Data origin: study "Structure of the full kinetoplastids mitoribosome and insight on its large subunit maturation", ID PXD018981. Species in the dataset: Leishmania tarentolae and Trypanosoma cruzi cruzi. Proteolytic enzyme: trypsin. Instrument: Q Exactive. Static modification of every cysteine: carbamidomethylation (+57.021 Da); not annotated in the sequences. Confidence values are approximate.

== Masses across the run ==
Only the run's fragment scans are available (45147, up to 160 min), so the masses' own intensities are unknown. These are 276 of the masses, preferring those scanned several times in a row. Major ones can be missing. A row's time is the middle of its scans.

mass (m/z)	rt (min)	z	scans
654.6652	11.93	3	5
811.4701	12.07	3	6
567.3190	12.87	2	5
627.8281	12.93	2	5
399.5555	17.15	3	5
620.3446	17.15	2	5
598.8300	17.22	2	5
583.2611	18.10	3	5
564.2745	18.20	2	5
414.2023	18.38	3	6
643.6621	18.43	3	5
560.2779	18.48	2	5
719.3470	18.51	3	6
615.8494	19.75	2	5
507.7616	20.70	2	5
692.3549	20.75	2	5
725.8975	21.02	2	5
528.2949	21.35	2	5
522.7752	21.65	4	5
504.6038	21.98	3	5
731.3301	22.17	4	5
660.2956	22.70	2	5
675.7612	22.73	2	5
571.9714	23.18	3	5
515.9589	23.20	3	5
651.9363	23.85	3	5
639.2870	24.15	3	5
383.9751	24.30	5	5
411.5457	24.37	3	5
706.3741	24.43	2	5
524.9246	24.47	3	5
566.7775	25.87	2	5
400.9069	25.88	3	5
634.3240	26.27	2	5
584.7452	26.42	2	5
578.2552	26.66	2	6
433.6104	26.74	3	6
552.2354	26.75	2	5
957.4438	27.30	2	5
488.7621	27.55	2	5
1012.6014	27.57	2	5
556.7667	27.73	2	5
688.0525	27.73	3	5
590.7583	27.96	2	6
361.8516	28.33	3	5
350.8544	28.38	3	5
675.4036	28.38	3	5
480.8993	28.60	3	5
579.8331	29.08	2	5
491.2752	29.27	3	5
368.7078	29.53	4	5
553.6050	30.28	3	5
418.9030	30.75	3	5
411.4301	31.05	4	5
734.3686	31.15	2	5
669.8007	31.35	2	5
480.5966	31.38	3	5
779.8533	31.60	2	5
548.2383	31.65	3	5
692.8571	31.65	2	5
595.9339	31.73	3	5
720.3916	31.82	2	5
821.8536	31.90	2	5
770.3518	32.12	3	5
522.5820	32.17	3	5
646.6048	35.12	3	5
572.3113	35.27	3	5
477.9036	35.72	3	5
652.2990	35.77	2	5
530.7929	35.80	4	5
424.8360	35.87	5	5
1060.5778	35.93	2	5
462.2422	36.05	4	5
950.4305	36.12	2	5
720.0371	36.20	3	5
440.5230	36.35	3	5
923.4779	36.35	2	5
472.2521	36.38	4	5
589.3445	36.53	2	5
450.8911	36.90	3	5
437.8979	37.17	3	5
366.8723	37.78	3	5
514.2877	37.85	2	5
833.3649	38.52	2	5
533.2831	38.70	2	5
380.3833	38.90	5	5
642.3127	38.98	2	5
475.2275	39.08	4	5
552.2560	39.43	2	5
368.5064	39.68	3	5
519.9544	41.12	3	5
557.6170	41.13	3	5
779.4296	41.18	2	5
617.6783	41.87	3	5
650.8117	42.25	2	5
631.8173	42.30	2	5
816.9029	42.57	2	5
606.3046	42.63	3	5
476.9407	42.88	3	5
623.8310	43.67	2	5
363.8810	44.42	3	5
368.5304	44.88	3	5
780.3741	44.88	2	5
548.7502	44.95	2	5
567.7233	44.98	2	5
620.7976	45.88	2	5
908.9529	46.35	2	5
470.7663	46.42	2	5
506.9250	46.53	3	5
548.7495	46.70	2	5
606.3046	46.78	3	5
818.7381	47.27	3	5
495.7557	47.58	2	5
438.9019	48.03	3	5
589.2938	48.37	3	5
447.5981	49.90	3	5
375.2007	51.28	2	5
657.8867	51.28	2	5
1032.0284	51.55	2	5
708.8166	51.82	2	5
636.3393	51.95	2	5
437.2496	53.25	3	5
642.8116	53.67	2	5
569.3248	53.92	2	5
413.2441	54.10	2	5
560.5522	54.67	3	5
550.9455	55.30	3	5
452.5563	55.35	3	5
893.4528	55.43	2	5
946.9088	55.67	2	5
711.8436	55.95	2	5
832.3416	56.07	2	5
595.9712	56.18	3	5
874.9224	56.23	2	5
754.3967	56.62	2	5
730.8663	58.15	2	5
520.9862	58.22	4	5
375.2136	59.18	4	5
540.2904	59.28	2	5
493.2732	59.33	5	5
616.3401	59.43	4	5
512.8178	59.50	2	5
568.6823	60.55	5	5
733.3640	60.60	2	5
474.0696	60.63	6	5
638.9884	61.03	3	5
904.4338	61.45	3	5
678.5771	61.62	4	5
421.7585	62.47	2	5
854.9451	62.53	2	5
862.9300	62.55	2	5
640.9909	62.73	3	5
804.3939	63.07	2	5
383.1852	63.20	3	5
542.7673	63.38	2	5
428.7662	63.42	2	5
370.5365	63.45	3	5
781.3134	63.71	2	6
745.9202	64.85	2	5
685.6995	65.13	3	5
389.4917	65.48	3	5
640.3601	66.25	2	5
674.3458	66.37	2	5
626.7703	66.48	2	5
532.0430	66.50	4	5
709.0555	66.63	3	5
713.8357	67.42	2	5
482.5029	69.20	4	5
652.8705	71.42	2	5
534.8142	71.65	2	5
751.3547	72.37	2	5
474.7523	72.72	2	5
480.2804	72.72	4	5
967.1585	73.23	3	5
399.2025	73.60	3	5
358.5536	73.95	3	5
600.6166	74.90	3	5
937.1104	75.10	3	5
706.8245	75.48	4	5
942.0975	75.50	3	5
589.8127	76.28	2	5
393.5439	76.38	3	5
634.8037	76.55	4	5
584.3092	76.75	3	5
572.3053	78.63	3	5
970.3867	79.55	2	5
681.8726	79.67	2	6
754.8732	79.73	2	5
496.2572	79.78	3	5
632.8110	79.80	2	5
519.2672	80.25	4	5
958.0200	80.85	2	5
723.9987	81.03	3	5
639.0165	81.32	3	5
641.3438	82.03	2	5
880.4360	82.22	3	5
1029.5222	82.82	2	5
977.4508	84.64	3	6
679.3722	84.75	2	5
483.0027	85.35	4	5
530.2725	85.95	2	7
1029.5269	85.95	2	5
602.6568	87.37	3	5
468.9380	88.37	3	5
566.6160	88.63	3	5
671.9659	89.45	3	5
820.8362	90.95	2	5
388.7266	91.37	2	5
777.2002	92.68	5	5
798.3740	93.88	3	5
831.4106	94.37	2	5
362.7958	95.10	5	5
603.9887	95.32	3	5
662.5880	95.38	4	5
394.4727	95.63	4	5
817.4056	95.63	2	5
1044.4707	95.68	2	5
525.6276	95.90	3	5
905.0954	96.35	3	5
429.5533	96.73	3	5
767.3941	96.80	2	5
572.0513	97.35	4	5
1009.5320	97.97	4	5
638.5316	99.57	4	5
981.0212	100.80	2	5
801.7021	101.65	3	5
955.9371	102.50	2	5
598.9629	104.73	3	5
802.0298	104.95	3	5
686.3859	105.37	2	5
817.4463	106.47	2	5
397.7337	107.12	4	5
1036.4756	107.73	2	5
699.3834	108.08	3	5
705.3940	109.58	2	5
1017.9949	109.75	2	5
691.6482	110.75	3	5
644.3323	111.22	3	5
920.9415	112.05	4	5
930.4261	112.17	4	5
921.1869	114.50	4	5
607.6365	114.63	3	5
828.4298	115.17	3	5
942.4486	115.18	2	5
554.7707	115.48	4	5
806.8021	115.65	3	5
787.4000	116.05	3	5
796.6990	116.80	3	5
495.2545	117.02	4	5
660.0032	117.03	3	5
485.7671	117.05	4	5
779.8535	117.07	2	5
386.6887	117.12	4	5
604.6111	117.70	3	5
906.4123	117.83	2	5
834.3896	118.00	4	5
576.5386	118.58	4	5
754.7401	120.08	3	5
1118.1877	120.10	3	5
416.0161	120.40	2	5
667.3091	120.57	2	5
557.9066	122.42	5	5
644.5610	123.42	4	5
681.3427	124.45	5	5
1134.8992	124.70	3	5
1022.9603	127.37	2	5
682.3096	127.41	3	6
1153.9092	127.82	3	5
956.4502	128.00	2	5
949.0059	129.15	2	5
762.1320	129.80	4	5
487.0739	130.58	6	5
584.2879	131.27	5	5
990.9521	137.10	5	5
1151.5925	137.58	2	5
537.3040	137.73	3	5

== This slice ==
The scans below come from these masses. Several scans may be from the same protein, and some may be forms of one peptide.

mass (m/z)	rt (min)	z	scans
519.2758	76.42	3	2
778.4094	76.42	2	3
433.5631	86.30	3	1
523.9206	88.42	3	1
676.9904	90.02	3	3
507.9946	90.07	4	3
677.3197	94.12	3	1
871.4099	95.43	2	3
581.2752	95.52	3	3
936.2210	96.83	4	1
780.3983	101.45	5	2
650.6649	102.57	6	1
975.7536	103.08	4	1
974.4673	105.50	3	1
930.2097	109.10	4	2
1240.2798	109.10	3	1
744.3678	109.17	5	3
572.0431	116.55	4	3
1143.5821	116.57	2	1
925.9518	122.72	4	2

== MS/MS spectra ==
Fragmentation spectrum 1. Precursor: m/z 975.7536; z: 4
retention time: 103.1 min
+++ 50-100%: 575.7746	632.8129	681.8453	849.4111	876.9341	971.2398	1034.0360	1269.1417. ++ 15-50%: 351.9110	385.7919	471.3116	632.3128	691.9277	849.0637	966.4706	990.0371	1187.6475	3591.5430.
Proposed peptides:
1) RYAAEHHVADIVVENQSLLPSTQVHHSTSTSGSALR at M+2: low
2) RYAAEHHVADIVVEN[Deamidated]QSLLPSTQVHHSTSTSGSALR at M+1: very low
A deamidated peptide is hard to tell from a heavier isotope of the unmodified one.
Protein: Uncharacterized protein (C3747_136g108, A0A2V2W9E3, Trypanosoma cruzi), if the peptide is right
Peak annotations for the first candidate:
* 876.9341 = y17++
* 575.7746 = b10++
* 632.8129 = b11++ iso1
* 681.8453 = b12++
* 632.3128 = b11++
* 966.4706 = y10
* 990.0371 = y19++

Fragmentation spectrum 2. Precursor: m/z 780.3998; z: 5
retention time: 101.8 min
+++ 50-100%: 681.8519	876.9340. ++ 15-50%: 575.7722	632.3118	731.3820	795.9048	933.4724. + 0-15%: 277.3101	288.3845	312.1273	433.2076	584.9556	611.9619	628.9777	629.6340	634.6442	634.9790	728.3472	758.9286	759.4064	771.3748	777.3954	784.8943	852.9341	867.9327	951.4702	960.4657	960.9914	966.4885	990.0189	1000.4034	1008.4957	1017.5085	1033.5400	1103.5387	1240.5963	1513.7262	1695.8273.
Proposed peptides:
1) RYAAEHHVADIVVENQSLLPSTQVHHSTSTSGSALR: high
Protein: Uncharacterized protein (C3747_136g108, A0A2V2W9E3, Trypanosoma cruzi)
Peak annotations:
* 876.9340 = y17++
* 681.8519 = b12++
* 933.4724 = y18++
* 632.3118 = b11++
* 575.7722 = b10++
* 731.3820 = b13++
* 795.9048 = b14++
* 1033.5400 = y20++
* 584.9556 = y17+++
* 990.0189 = y19++
* 960.4657 = b17++
* 951.4702 = b17-H2O++
* 1008.4957 = b18-NH3++
* 852.9341 = b15++
* 728.3472 = b6
* 1103.5387 = y11
* 1017.5085 = b9-H2O
* 1240.5963 = y12
* 784.8943 = y15++
* 966.4885 = y10
* 867.9327 = y17-H2O++
* 433.2076 = b7++
* 777.3954 = b21+++

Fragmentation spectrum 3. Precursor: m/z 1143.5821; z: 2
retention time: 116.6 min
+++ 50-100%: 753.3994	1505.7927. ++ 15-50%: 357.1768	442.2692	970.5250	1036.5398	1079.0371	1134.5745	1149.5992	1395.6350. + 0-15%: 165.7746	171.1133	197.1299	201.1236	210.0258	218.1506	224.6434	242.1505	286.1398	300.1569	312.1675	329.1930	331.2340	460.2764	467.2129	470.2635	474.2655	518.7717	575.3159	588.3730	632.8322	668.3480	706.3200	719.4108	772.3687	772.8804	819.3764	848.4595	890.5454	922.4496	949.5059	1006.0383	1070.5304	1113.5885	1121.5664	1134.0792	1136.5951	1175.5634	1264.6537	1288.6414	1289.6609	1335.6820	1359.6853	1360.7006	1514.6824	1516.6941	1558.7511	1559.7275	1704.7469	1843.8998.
Proposed peptides:
1) ATRIPFQGYDMDRFLAQQK at M+1: low
Protein: Uncharacterized protein (C3747_136g108, A0A2V2W9E3, Trypanosoma cruzi), if the peptide is right
Peak annotations:
* 1134.5745 = p-NH3++
* 442.2692 = b4
* 1395.6350 = b12
* 1136.5951 = y9
* 1134.0792 = p-H2O++
* 329.1930 = b3
* 312.1675 = b3-NH3
* 1843.8998 = y15
* 922.4496 = y15++
* 474.2655 = y4

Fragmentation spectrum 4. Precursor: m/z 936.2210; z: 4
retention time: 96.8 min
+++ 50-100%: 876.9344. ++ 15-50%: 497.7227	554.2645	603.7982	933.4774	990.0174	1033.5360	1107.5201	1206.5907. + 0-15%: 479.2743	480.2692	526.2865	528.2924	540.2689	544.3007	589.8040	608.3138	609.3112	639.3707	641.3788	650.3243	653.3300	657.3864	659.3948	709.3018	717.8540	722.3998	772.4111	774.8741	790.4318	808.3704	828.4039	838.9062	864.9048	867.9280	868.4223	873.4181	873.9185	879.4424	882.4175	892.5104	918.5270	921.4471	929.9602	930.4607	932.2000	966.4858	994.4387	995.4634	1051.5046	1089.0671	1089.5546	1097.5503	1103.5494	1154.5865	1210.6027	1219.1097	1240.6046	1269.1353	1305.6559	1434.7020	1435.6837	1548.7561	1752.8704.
Against scan 2, this peptide measures about 156.11 Da lighter. The peaks in common include scan 2's y10, y11, y12, y17++, y18++, y19++ and y20++. Moved by the same mass, divided by the ion's charge: that scan's b10++ to 497.7227 (b9++ here), b11++ to 554.2645 (b10++ here), b12++ to 603.7982 (b11++ here), b13++ to 653.3300 (b12++ here), b14++ to 717.8540 (b13++ here).
Proposed peptides:
1) YAAEHHVADIVVENQSLLPSTQVHHSTSTSGSALR: very high
Protein: Uncharacterized protein (C3747_136g108, A0A2V2W9E3, Trypanosoma cruzi)
Peak annotations:
* 876.9344 = y17++
* 1033.5360 = y20++
* 933.4774 = y18++
* 554.2645 = b10++
* 603.7982 = b11++
* 1206.5907 = b11
* 497.7227 = b9++
* 990.0174 = y19++
* 1107.5201 = b10
* 1103.5494 = y11
* 873.9185 = b16-H2O++ iso1
* 1240.6046 = y12
* 1305.6559 = b12
* 966.4858 = y10
* 994.4387 = b9
* 653.3300 = b12++
* 873.4181 = b16-H2O++
* 1154.5865 = y22++
* 838.9062 = b15++
* 774.8741 = b14++
* 1752.8704 = y17
* 1219.1097 = y23++
* 930.4607 = b17-H2O++ iso1
* 717.8540 = b13++
* 1434.7020 = b13
* 1210.6027 = y23-NH3++
* 868.4223 = y17-NH3++
* 882.4175 = b16++
* 808.3704 = b7
* 650.3243 = int PSTQVH
* 1548.7561 = b14
* 867.9280 = y17-H2O++
* 828.4039 = y16++
* 929.9602 = b17-H2O++
* 709.3018 = b6

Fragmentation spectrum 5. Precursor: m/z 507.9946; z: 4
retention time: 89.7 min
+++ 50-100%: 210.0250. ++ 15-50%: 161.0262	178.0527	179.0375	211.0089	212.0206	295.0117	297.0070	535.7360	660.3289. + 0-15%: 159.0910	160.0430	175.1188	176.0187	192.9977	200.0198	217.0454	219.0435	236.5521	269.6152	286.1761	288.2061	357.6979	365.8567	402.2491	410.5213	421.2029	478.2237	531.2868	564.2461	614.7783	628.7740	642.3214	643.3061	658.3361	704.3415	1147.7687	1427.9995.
Proposed peptides:
1) MRSETVHNDWIEENLR: very high
Protein: Uncharacterized protein (C3747_136g108, A0A2V2W9E3, Trypanosoma cruzi)
Peak annotations:
* 535.7360 = b9++
* 660.3289 = y5
* 531.2868 = y4
* 175.1188 = y1
* 159.0910 = imm W
* 628.7740 = b10++
* 421.2029 = b7++
* 643.3061 = y5-NH3
* 402.2491 = y3
* 704.3415 = b6
* 642.3214 = y5-H2O
* 478.2237 = b8++
* 288.2061 = y2

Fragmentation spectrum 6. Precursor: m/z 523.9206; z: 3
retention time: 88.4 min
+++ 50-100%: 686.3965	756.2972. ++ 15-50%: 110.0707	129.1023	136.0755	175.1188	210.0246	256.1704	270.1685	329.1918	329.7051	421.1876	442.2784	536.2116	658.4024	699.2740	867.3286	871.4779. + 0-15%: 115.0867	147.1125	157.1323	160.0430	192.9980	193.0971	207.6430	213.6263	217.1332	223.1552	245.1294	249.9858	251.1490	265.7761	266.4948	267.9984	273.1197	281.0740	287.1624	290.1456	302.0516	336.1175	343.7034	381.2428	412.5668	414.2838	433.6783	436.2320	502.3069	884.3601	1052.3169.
Proposed peptides:
1) ATRIPFQGYDMDR: very high
Protein: Uncharacterized protein (C3747_136g108, A0A2V2W9E3, Trypanosoma cruzi)
Peak annotations:
* 756.2972 = y6
* 686.3965 = b6
* 175.1188 = y1
* 442.2784 = b4
* 136.0755 = imm Y
* 536.2116 = y4
* 421.1876 = y3
* 867.3286 = y7-NH3
* 270.1685 = b5++
* 658.4024 = a6
* 329.1918 = b3
* 699.2740 = y5
* 871.4779 = b8
* 217.1332 = int PF-CO
* 884.3601 = y7
* 433.6783 = y7-H2O++
* 336.1175 = int GYD
* 290.1456 = y2
* 273.1197 = y2-NH3
* 414.2838 = a4
* 245.1294 = int PF
* 343.7034 = b6++

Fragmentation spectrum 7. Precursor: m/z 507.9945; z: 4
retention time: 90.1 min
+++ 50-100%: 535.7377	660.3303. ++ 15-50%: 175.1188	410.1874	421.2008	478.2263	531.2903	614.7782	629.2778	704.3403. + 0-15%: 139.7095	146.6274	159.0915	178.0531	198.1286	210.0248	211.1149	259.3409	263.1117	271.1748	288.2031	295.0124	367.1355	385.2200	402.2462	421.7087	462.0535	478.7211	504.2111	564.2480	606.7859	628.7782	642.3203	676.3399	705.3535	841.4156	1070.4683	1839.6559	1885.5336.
The same precursor as scan 5 and at about the same time. Recurring here: that scan's b8++, b9++, b10++, y1, y2, y3, y4 and y5.
Proposed peptides:
1) MRSETVHNDWIEENLR: very high
Protein: Uncharacterized protein (C3747_136g108, A0A2V2W9E3, Trypanosoma cruzi)
Peak annotations:
* 535.7377 = b9++
* 660.3303 = y5
* 531.2903 = y4
* 478.2263 = b8++
* 704.3403 = b6
* 629.2778 = b10++ iso1
* 421.2008 = b7++
* 175.1188 = y1
* 642.3203 = y5-H2O
* 628.7782 = b10++
* 402.2462 = y3
* 159.0915 = imm W
* 288.2031 = y2
* 385.2200 = y3-NH3
* 367.1355 = int HND
* 676.3399 = a6
* 271.1748 = y2-NH3
* 1070.4683 = b9

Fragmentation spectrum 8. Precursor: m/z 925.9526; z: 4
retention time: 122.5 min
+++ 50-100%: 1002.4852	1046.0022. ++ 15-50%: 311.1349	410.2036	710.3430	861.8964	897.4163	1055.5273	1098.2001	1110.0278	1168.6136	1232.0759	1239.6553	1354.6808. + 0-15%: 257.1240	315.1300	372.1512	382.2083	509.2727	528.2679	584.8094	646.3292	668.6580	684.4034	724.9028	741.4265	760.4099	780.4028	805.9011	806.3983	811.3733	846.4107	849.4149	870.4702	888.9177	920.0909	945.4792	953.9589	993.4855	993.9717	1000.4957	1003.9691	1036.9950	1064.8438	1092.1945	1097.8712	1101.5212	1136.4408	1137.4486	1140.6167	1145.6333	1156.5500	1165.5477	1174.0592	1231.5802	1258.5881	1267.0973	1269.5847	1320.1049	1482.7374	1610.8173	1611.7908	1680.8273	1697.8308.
Proposed peptides:
1) [Gln->pyro-Glu]-QQAVVDRFQIADQQSPLATSDGMGREELAHTYR: very high
Protein: Uncharacterized protein (C3747_136g108, A0A2V2W9E3, Trypanosoma cruzi)
Peak annotations:
* 1002.4852 = y18++
* 1046.0022 = y19++
* 1055.5273 = b9
* 710.3430 = y12++
* 1168.6136 = b10
* 311.1349 = b3
* 897.4163 = y16++
* 1098.2001 = y29+++ iso1
* 1354.6808 = b12
* 1110.0278 = y20++
* 410.2036 = b4
* 861.8964 = y15++
* 1239.6553 = b11
* 1232.0759 = y22++ iso1
* 668.6580 = y18+++
* 382.2083 = a4
* 1101.5212 = y20-NH3++
* 1482.7374 = b13
* 1165.5477 = y21-NH3++
* 1231.5802 = y22++
* 1097.8712 = y29+++
* 953.9589 = y17++
* 1697.8308 = b15
* 1267.0973 = y23++
* 1174.0592 = y21++
* 1140.6167 = a10
* 811.3733 = y14++
* 993.9717 = y18-NH3++
* 509.2727 = b5
* 1064.8438 = y28+++
* 945.4792 = b17-H2O++
* 993.4855 = y18-H2O++
* 780.4028 = b7
* 1036.9950 = y19-H2O++
* 806.3983 = b14++ iso1
* 584.8094 = b10++
* 805.9011 = b14++
* 315.1300 = int ADQ
* 849.4149 = b15++
* 1000.4957 = y8-H2O
* 1258.5881 = y23-NH3++
* 760.4099 = y6
* 372.1512 = int DQQ
* 257.1240 = int QQ
* 528.2679 = b9++

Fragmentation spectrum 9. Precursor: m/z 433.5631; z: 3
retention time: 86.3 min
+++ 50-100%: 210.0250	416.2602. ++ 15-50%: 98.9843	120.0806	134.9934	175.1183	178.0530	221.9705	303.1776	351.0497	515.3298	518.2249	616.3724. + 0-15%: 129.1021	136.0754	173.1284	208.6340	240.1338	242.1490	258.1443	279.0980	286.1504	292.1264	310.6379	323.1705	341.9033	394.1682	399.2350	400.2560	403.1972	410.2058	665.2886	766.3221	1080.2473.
Proposed peptides:
1) EKYDFTVLQR: very high
Protein: Uncharacterized protein (C3747_136g108, A0A2V2W9E3, Trypanosoma cruzi)
Peak annotations:
* 416.2602 = y3
* 120.0806 = imm F
* 515.3298 = y4
* 303.1776 = y2
* 175.1183 = y1
* 616.3724 = y5
* 518.2249 = b4-H2O
* 286.1504 = y2-NH3
* 240.1338 = b2-H2O
* 242.1490 = int LQ
* 136.0754 = imm Y
* 399.2350 = y3-NH3
* 279.0980 = int YD
* 208.6340 = y3++
* 665.2886 = b5-H2O
* 258.1443 = b2
* 403.1972 = b3-H2O

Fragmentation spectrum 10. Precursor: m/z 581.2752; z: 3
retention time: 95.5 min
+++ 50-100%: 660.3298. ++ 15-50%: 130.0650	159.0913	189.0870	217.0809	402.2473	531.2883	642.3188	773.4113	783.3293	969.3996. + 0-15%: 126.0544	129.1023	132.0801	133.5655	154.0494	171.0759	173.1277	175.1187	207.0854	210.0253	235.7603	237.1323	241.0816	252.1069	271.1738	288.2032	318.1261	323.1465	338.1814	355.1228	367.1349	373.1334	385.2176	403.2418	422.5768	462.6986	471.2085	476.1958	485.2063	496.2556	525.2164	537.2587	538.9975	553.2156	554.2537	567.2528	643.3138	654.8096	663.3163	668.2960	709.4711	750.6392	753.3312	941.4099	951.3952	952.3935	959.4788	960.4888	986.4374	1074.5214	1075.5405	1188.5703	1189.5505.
Compared with scan 7, the neutral mass is about 287.15 Da lighter. Recurring here: that scan's y1, y2, y3, y4 and y5. Shifted by that mass, divided by the ion's charge: that scan's b9 to 783.3293 (b7 here), b10++ to 485.2063 (b8++ here).
Proposed peptides:
1) SETVHNDWIEENLR: very high
Protein: Uncharacterized protein (C3747_136g108, A0A2V2W9E3, Trypanosoma cruzi)
Peak annotations:
* 660.3298 = y5
* 773.4113 = y6
* 531.2883 = y4
* 159.0913 = imm W
* 189.0870 = a2
* 783.3293 = b7
* 969.3996 = b8
* 217.0809 = b2
* 402.2473 = y3
* 642.3188 = y5-H2O
* 175.1187 = y1
* 367.1349 = int HND
* 663.3163 = y10++
* 941.4099 = a8
* 643.3138 = y5-NH3
* 338.1814 = int TVH
* 385.2176 = y3-NH3
* 1188.5703 = y9
* 252.1069 = int HN
* 654.8096 = y10-NH3++
* 553.2156 = int HNDW
* 355.1228 = int EEN-H2O
* 952.3935 = b8-NH3
* 951.3952 = b8-H2O
* 668.2960 = b6
* 1074.5214 = y8
* 476.1958 = b8-H2O++
* 960.4888 = y7 iso1
* 485.2063 = b8++
* 959.4788 = y7
* 554.2537 = b5
* 271.1738 = y2-NH3
* 373.1334 = int EEN
* 237.1323 = int VH
* 288.2032 = y2
* 318.1261 = b3

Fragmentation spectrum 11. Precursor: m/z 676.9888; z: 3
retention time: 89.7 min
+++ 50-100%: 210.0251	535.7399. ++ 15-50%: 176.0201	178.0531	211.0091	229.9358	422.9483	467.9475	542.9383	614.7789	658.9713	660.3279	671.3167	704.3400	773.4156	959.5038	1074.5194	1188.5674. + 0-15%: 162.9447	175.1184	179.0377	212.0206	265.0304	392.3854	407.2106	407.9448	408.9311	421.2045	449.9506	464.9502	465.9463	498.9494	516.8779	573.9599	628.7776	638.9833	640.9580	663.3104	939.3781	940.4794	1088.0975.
Same neutral mass as scan 7, at another charge and at about the same time. Shared peaks include that scan's b6, b7++, b9++, b10++, y1 and y5.
Proposed peptides:
1) MRSETVHNDWIEENLR: high
Protein: Uncharacterized protein (C3747_136g108, A0A2V2W9E3, Trypanosoma cruzi)
Peak annotations:
* 535.7399 = b9++
* 704.3400 = b6
* 660.3279 = y5
* 1188.5674 = y9
* 773.4156 = y6
* 959.5038 = y7
* 671.3167 = p-NH3+++
* 1074.5194 = y8
* 628.7776 = b10++
* 175.1184 = y1
* 663.3104 = y10++
* 421.2045 = b7++

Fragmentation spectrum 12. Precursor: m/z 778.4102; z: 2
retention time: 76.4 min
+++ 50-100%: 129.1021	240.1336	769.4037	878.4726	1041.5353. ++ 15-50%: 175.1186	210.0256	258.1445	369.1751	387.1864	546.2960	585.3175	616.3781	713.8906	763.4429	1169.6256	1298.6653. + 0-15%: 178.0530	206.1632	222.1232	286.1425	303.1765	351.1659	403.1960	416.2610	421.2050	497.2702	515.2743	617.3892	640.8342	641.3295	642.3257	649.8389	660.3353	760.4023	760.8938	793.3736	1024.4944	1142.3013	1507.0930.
Against scan 9, this peptide measures about 257.14 Da heavier. Shared peaks include that scan's b2, y1, y2, y3 and y5.
Proposed peptides:
1) EKEKYDFTVLQR: very high
Protein: Uncharacterized protein (C3747_136g108, A0A2V2W9E3, Trypanosoma cruzi)
Peak annotations:
* 1041.5353 = y8
* 769.4037 = p-H2O++
* 240.1336 = b2-H2O
* 878.4726 = y7
* 763.4429 = y6
* 1298.6653 = y10
* 1169.6256 = y9
* 387.1864 = b3
* 175.1186 = y1
* 713.8906 = y11++
* 585.3175 = y9++
* 369.1751 = b3-H2O
* 258.1445 = b2
* 616.3781 = y5
* 660.3353 = b5-H2O
* 416.2610 = y3
* 649.8389 = y10++
* 497.2702 = b4-H2O
* 403.1960 = int EKY-H2O
* 303.1765 = y2
* 793.3736 = b6
* 421.2050 = int EKY
* 641.3295 = y10-NH3++
* 640.8342 = y10-H2O++

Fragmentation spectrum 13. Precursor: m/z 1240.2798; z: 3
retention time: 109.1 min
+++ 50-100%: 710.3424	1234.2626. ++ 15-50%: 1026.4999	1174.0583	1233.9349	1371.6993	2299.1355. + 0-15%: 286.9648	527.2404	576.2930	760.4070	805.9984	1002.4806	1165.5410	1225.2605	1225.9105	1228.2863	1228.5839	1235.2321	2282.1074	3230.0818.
Proposed peptides:
1) QQAVVDRFQIADQQSPLATSDGMGREELAHTYR at M+1: low
Protein: Uncharacterized protein (C3747_136g108, A0A2V2W9E3, Trypanosoma cruzi), if the peptide is right
Peak annotations:
* 1234.2626 = p-NH3+++
* 710.3424 = y12++
* 1174.0583 = y21++
* 1233.9349 = p-H2O+++
* 1371.6993 = b12
* 2299.1355 = b21
* 1165.5410 = y21-NH3++
* 2282.1074 = b21-NH3
* 1002.4806 = y18++
* 576.2930 = y4
* 760.4070 = y6

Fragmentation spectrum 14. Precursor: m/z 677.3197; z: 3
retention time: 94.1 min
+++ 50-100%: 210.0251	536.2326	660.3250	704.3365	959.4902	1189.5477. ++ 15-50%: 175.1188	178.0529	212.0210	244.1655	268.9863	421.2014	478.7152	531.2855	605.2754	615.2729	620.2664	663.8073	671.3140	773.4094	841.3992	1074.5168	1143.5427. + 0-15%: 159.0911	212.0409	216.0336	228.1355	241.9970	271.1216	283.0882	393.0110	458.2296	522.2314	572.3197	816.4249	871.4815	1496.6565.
Compared with scan 5, this peptide measures about 0.99 Da heavier. The peaks in common include that scan's b6, b7++, y1, y4 and y5. Moved by the same mass, divided by the ion's charge: that scan's b8++ to 478.7152, b9++ to 536.2326.
Proposed peptides:
1) MRSETVHN[Deamidated]DWIEENLR: very high
Protein: Uncharacterized protein (C3747_136g108, A0A2V2W9E3, Trypanosoma cruzi)
Peak annotations:
* 704.3365 = b6
* 536.2326 = b9++
* 1189.5477 = y9
* 660.3250 = y5
* 959.4902 = y7
* 773.4094 = y6
* 1074.5168 = y8
* 663.8073 = y10++
* 478.7152 = b8++
* 671.3140 = p-H2O+++
* 531.2855 = y4
* 421.2014 = b7++
* 605.2754 = b5
* 175.1188 = y1
* 841.3992 = b7
* 620.2664 = b10-H2O++
* 159.0911 = imm W
* 271.1216 = b2-NH3
* 228.1355 = int NL

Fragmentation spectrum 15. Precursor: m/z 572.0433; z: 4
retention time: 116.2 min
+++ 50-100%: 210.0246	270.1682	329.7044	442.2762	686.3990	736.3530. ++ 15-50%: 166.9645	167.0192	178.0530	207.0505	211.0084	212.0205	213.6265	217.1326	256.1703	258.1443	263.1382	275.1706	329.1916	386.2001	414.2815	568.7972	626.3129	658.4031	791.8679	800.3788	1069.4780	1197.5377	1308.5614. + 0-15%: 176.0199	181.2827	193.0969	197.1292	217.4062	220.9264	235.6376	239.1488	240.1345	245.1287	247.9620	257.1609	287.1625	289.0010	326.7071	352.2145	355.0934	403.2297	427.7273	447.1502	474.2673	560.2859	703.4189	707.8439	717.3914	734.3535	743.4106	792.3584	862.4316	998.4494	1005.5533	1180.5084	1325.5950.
Against scan 6, this peptide measures about 715.40 Da heavier. Recurring here: that scan's b3, b4, b5++ and b6. Shifted by that mass: that scan's y2 to 1005.5533 (y8 here).
Proposed peptides:
1) ATRIPFQGYDMDRFLAQQK: very high
Protein: Uncharacterized protein (C3747_136g108, A0A2V2W9E3, Trypanosoma cruzi)
Peak annotations:
* 442.2762 = b4
* 736.3530 = y12++
* 686.3990 = b6
* 270.1682 = b5++
* 329.1916 = b3
* 626.3129 = y10++
* 791.8679 = y13-NH3++
* 658.4031 = a6
* 258.1443 = y2-NH3
* 217.1326 = int PF-CO
* 568.7972 = y9++
* 275.1706 = y2
* 414.2815 = a4
* 800.3788 = y13++
* 386.2001 = y3-NH3
* 474.2673 = y4
* 257.1609 = y2-H2O
* 707.8439 = y11++
* 245.1287 = int PF
* 1005.5533 = y8
* 717.3914 = y6-NH3
* 427.7273 = b8-NH3++
* 560.2859 = y9-NH3++
* 403.2297 = y3

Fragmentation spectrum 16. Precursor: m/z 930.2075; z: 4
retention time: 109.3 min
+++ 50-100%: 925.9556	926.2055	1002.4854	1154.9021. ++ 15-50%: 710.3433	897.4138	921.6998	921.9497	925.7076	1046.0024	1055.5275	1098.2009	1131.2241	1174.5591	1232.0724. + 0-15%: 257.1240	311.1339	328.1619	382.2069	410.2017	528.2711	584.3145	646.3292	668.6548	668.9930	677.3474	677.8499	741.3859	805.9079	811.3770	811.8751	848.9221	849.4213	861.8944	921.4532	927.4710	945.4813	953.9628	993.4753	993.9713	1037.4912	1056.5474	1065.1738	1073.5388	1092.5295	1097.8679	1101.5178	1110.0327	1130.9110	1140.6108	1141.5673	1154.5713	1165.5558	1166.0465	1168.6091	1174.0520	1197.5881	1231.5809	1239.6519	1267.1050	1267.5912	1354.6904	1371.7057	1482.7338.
Against scan 8, the neutral mass is about 17.02 Da heavier. Recurring here: scan 8's y18++, y18+++, y19++, y20++, y21++, y22++, y23++ and y29+++. Shifted by that mass: that scan's b3 to 328.1619, b12 to 1371.7057.
Proposed peptides:
1) QQAVVDRFQIADQQSPLATSDGMGREELAHTYR: high
Protein: Uncharacterized protein (C3747_136g108, A0A2V2W9E3, Trypanosoma cruzi)
Peak annotations:
* 925.9556 = p-NH3++++
* 926.2055 = p-NH3++++ iso1
* 1002.4854 = y18++
* 1154.9021 = y31+++ iso1
* 1046.0024 = y19++
* 710.3433 = y12++
* 1098.2009 = y29+++ iso1
* 925.7076 = p-H2O++++
* 897.4138 = y16++
* 1174.5591 = y21++ iso1
* 1055.5275 = b9-NH3
* 1232.0724 = y22++ iso1
* 1154.5713 = y31+++
* 311.1339 = b3-NH3
* 861.8944 = y15++
* 1110.0327 = y20++
* 257.1240 = b2
* 410.2017 = b4-NH3
* 1168.6091 = b10-NH3
* 677.8499 = b12-NH3++
* 677.3474 = b12-H2O++
* 1231.5809 = y22++
* 1101.5178 = y20-NH3++
* 953.9628 = y17++
* 1239.6519 = b11-NH3
* 1354.6904 = b12-NH3
* 1097.8679 = y29+++
* 1174.0520 = y21++
* 668.9930 = y18+++ iso1
* 1267.1050 = y23++
* 993.9713 = y18-NH3++
* 1165.5558 = y21-NH3++
* 668.6548 = y18+++
* 811.8751 = y14++ iso1
* 1371.7057 = b12
* 849.4213 = b15-NH3++
* 1037.4912 = y19-NH3++
* 328.1619 = b3
* 811.3770 = y14++
* 1141.5673 = b21-NH3++
* 805.9079 = b14-NH3++
* 1482.7338 = b13-NH3
* 848.9221 = b15-H2O++
* 927.4710 = b8-NH3
* 528.2711 = b9-NH3++
* 584.3145 = b10-H2O++
* 993.4753 = y18-H2O++
* 741.3859 = b13-H2O++

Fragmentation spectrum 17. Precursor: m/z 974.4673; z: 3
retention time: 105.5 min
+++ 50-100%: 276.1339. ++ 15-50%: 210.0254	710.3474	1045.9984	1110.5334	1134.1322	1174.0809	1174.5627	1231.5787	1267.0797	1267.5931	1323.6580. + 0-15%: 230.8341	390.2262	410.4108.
Against scan 16, this peptide measures about 796.42 Da lighter. The peaks in common include scan 16's y12++, y19++, y22++ and y23++.
Proposed peptides:
1) FQIADQQSPLATSDGMGREELAHTYR: low
Protein: Uncharacterized protein (C3747_136g108, A0A2V2W9E3, Trypanosoma cruzi), if the peptide is right
Peak annotations:
* 276.1339 = b2
* 710.3474 = y12++
* 1231.5787 = y22++
* 1045.9984 = y19++
* 1174.0809 = y21++
* 1267.0797 = y23++
* 1323.6580 = y24++

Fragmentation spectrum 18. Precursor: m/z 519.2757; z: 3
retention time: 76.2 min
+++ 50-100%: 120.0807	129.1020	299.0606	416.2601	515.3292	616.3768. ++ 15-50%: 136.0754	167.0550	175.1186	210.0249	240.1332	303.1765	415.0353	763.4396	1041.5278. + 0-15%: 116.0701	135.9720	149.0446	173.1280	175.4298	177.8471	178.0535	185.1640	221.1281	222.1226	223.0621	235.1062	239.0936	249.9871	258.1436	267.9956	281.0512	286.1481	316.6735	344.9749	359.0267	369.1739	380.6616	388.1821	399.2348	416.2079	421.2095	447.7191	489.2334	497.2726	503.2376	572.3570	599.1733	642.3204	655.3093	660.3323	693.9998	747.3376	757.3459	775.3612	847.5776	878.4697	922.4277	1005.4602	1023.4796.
The same neutral mass as scan 12, in a different charge state and at about the same time. Recurring here: that scan's b2, y1, y2, y3, y5, y6, y7 and y8.
Proposed peptides:
1) EKEKYDFTVLQR: very high
Protein: Uncharacterized protein (C3747_136g108, A0A2V2W9E3, Trypanosoma cruzi)
Peak annotations:
* 416.2601 = y3
* 515.3292 = y4
* 616.3768 = y5
* 120.0807 = imm F
* 303.1765 = y2
* 240.1332 = b2-H2O
* 175.1186 = y1
* 136.0754 = imm Y
* 763.4396 = y6
* 1041.5278 = y8
* 1023.4796 = b8-H2O
* 922.4277 = b7-H2O
* 878.4697 = y7
* 775.3612 = b6-H2O
* 286.1481 = y2-NH3
* 369.1739 = b3-H2O
* 660.3323 = b5-H2O
* 388.1821 = b6-H2O++
* 258.1436 = b2
* 497.2726 = b4-H2O
* 421.2095 = int EKY
* 399.2348 = y3-NH3

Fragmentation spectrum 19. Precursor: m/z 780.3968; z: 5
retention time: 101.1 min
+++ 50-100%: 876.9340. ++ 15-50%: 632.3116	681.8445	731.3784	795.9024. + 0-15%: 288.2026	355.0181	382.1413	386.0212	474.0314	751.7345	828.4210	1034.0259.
The same precursor as scan 2. Shared peaks include that scan's b11++, b12++, b13++, b14++ and y17++.
Proposed peptides:
1) RYAAEHHVADIVVENQSLLPSTQVHHSTSTSGSALR: low
Protein: Uncharacterized protein (C3747_136g108, A0A2V2W9E3, Trypanosoma cruzi), if the peptide is right
Peak annotations:
* 876.9340 = y17++
* 681.8445 = b12++
* 632.3116 = b11++
* 795.9024 = b14++
* 731.3784 = b13++
* 288.2026 = y2

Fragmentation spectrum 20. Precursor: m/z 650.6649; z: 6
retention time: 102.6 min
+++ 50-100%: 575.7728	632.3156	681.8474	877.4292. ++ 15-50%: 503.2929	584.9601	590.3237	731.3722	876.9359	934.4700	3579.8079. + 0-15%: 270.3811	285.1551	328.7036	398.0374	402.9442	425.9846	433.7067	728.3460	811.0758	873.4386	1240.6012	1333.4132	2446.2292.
Proposed peptides:
1) RYAAEHHVADIVVENQSLLPSTQVHHSTSTSGSALR at M+1: low
2) RYAAEHHVADIVVEN[Deamidated]QSLLPSTQVHHSTSTSGSALR: very low
3) RYAAEHHVADIVVENQ[Deamidated]SLLPSTQVHHSTSTSGSALR: very low
4) RYAAEHHVADIVVENQSLLPSTQ[Deamidated]VHHSTSTSGSALR: very low
A deamidated peptide is hard to tell from a heavier isotope of the unmodified one.
Protein: Uncharacterized protein (C3747_136g108, A0A2V2W9E3, Trypanosoma cruzi)
Peak annotations for the first candidate:
* 575.7728 = b10++
* 632.3156 = b11++
* 681.8474 = b12++
* 876.9359 = y17++
* 584.9601 = y17+++
* 503.2929 = y5
* 590.3237 = y6
* 811.0758 = b22+++
* 1240.6012 = y12
* 728.3460 = b6

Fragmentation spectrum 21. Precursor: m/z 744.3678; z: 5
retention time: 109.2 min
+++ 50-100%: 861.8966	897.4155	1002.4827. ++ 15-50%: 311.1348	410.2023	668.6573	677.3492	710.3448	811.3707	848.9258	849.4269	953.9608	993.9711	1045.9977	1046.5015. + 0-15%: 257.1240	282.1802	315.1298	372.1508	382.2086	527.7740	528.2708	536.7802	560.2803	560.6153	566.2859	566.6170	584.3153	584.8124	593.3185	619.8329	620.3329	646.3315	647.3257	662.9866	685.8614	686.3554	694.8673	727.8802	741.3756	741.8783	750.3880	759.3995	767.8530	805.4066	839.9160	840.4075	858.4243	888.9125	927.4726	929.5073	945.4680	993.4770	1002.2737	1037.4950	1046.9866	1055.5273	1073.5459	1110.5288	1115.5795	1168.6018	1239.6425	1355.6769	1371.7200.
Same neutral mass as scan 16, at another charge and at about the same time. Recurring here: that scan's y12++, y14++, y15++, y16++, y17++, y18++, y18+++ and y19++.
Proposed peptides:
1) QQAVVDRFQIADQQSPLATSDGMGREELAHTYR: high
Protein: Uncharacterized protein (C3747_136g108, A0A2V2W9E3, Trypanosoma cruzi)
Peak annotations:
* 1002.4827 = y18++
* 897.4155 = y16++
* 861.8966 = y15++
* 710.3448 = y12++
* 1046.5015 = y19++ iso1
* 811.3707 = y14++
* 953.9608 = y17++
* 668.6573 = y18+++
* 311.1348 = b3-NH3
* 1045.9977 = y19++
* 849.4269 = b15-H2O++ iso1
* 677.3492 = b12-H2O++
* 848.9258 = b15-H2O++
* 993.9711 = y18-NH3++
* 410.2023 = b4-NH3
* 741.8783 = b13-NH3++
* 1055.5273 = b9-NH3
* 741.3756 = b13-H2O++
* 686.3554 = b12++
* 257.1240 = b2
* 584.8124 = b10-NH3++
* 1168.6018 = b10-NH3
* 620.3329 = b11-NH3++
* 767.8530 = y13++
* 805.4066 = b14-H2O++
* 619.8329 = b11-H2O++
* 584.3153 = b10-H2O++
* 993.4770 = y18-H2O++
* 593.3185 = b10++
* 750.3880 = b13++
* 536.7802 = b9++
* 1239.6425 = b11-NH3
* 647.3257 = y5
* 1037.4950 = y19-NH3++
* 315.1298 = int ADQ
* 888.9125 = y16-NH3++
* 282.1802 = int PLA
* 528.2708 = b9-NH3++
* 527.7740 = b9-H2O++
* 927.4726 = b8-NH3
* 372.1508 = int DQQ

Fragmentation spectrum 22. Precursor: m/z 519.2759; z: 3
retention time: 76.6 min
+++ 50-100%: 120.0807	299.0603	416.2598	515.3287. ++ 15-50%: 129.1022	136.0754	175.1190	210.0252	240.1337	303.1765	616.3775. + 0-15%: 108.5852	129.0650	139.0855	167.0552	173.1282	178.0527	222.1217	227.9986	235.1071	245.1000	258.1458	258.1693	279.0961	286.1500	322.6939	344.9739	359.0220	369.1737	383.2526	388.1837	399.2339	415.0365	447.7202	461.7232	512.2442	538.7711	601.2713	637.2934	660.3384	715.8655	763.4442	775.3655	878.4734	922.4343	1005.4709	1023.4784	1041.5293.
The same neutral mass as scan 12, at another charge and at about the same time. Shared peaks include scan 12's b2, y1, y2, y3, y5, y6, y7 and y8.
Proposed peptides:
1) EKEKYDFTVLQR: very high
Protein: Uncharacterized protein (C3747_136g108, A0A2V2W9E3, Trypanosoma cruzi)
Peak annotations:
* 416.2598 = y3
* 515.3287 = y4
* 120.0807 = imm F
* 616.3775 = y5
* 175.1190 = y1
* 303.1765 = y2
* 240.1337 = b2-H2O
* 136.0754 = imm Y
* 878.4734 = y7
* 388.1837 = b6-H2O++
* 775.3655 = b6-H2O
* 1041.5293 = y8
* 1023.4784 = b8-H2O
* 286.1500 = y2-NH3
* 763.4442 = y6
* 660.3384 = b5-H2O
* 922.4343 = b7-H2O
* 369.1737 = b3-H2O
* 279.0961 = int YD
* 258.1693 = y4++
* 512.2442 = b8-H2O++
* 461.7232 = b7-H2O++
* 399.2339 = y3-NH3
* 258.1458 = b2

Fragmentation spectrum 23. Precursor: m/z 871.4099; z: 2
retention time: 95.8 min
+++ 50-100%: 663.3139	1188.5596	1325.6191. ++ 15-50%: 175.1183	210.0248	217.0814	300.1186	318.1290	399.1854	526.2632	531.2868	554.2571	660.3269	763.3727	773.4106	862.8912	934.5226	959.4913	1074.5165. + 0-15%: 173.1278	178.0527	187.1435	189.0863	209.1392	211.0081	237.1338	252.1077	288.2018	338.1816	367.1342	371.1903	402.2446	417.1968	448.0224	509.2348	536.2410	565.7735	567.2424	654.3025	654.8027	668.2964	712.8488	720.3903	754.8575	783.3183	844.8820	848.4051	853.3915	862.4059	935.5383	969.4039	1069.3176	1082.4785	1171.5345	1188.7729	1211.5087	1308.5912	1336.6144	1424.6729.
Same neutral mass as scan 10, in a different charge state and at about the same time. Shared peaks include that scan's y3, y4, y5, y6, y7, y8, y9 and y10++.
Proposed peptides:
1) SETVHNDWIEENLR: very high
Protein: Uncharacterized protein (C3747_136g108, A0A2V2W9E3, Trypanosoma cruzi)
Peak annotations:
* 663.3139 = y10++
* 1188.5596 = y9
* 1325.6191 = y10
* 959.4913 = y7
* 318.1290 = b3
* 1074.5165 = y8
* 862.8912 = p-NH3++
* 300.1186 = b3-H2O
* 660.3269 = y5
* 554.2571 = b5
* 773.4106 = y6
* 217.0814 = b2
* 531.2868 = y4
* 763.3727 = y12++
* 526.2632 = a5
* 175.1183 = y1
* 399.1854 = b4-H2O
* 783.3183 = b7
* 862.4059 = p-H2O++
* 654.8027 = y10-NH3++
* 668.2964 = b6
* 402.2446 = y3
* 712.8488 = y11++
* 367.1342 = int HND
* 252.1077 = int HN
* 1171.5345 = y9-NH3
* 1082.4785 = b9
* 1308.5912 = y10-NH3
* 969.4039 = b8
* 189.0863 = a2
* 417.1968 = b4
* 754.8575 = y12-NH3++
* 654.3025 = y10-H2O++
* 237.1338 = int VH
* 288.2018 = y2
* 338.1816 = int TVH
* 209.1392 = int VH-CO
* 536.2410 = b5-H2O

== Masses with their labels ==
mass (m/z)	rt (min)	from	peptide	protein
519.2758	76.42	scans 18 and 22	EKEKYDFTVLQR	Uncharacterized protein (A0A2V2W9E3)
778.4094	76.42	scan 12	EKEKYDFTVLQR	Uncharacterized protein (A0A2V2W9E3)
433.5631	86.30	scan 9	EKYDFTVLQR	Uncharacterized protein (A0A2V2W9E3)
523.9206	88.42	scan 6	ATRIPFQGYDMDR	Uncharacterized protein (A0A2V2W9E3)
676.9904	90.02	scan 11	MRSETVHNDWIEENLR	Uncharacterized protein (A0A2V2W9E3)
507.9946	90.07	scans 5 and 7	MRSETVHNDWIEENLR	Uncharacterized protein (A0A2V2W9E3)
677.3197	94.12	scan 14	MRSETVHN[Deamidated]DWIEENLR	Uncharacterized protein (A0A2V2W9E3)
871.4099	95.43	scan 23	SETVHNDWIEENLR	Uncharacterized protein (A0A2V2W9E3)
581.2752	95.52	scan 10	SETVHNDWIEENLR	Uncharacterized protein (A0A2V2W9E3)
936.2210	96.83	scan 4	YAAEHHVADIVVENQSLLPSTQVHHSTSTSGSALR	Uncharacterized protein (A0A2V2W9E3)
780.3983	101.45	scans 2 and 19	RYAAEHHVADIVVENQSLLPSTQVHHSTSTSGSALR	Uncharacterized protein (A0A2V2W9E3)
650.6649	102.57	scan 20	RYAAEHHVADIVVENQSLLPSTQVHHSTSTSGSALR at M+1 (uncertain)	Uncharacterized protein (A0A2V2W9E3)
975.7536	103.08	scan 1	RYAAEHHVADIVVENQSLLPSTQVHHSTSTSGSALR at M+2 (uncertain)	Uncharacterized protein (A0A2V2W9E3), if the peptide is right
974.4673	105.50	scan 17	FQIADQQSPLATSDGMGREELAHTYR (uncertain)	Uncharacterized protein (A0A2V2W9E3), if the peptide is right
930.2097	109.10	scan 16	QQAVVDRFQIADQQSPLATSDGMGREELAHTYR	Uncharacterized protein (A0A2V2W9E3)
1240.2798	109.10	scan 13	QQAVVDRFQIADQQSPLATSDGMGREELAHTYR at M+1 (uncertain)	Uncharacterized protein (A0A2V2W9E3), if the peptide is right
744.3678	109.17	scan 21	QQAVVDRFQIADQQSPLATSDGMGREELAHTYR	Uncharacterized protein (A0A2V2W9E3)
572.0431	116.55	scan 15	ATRIPFQGYDMDRFLAQQK	Uncharacterized protein (A0A2V2W9E3)
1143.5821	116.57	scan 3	ATRIPFQGYDMDRFLAQQK at M+1 (uncertain)	Uncharacterized protein (A0A2V2W9E3), if the peptide is right
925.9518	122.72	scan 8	[Gln->pyro-Glu]-QQAVVDRFQIADQQSPLATSDGMGREELAHTYR	Uncharacterized protein (A0A2V2W9E3)

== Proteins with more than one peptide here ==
- Scans 2, 4, 5, 6, 7, 8, 9, 10, 11, 12, 14, 15, 16, 18, 20, 21, 22 and 23: 9 peptides of Uncharacterized protein (C3747_136g108, A0A2V2W9E3, Trypanosoma cruzi). These scans cover residues 167-251 and 258-288 of its 1175 residues. Scans 1, 3, 13, 17 and 19 may belong here too.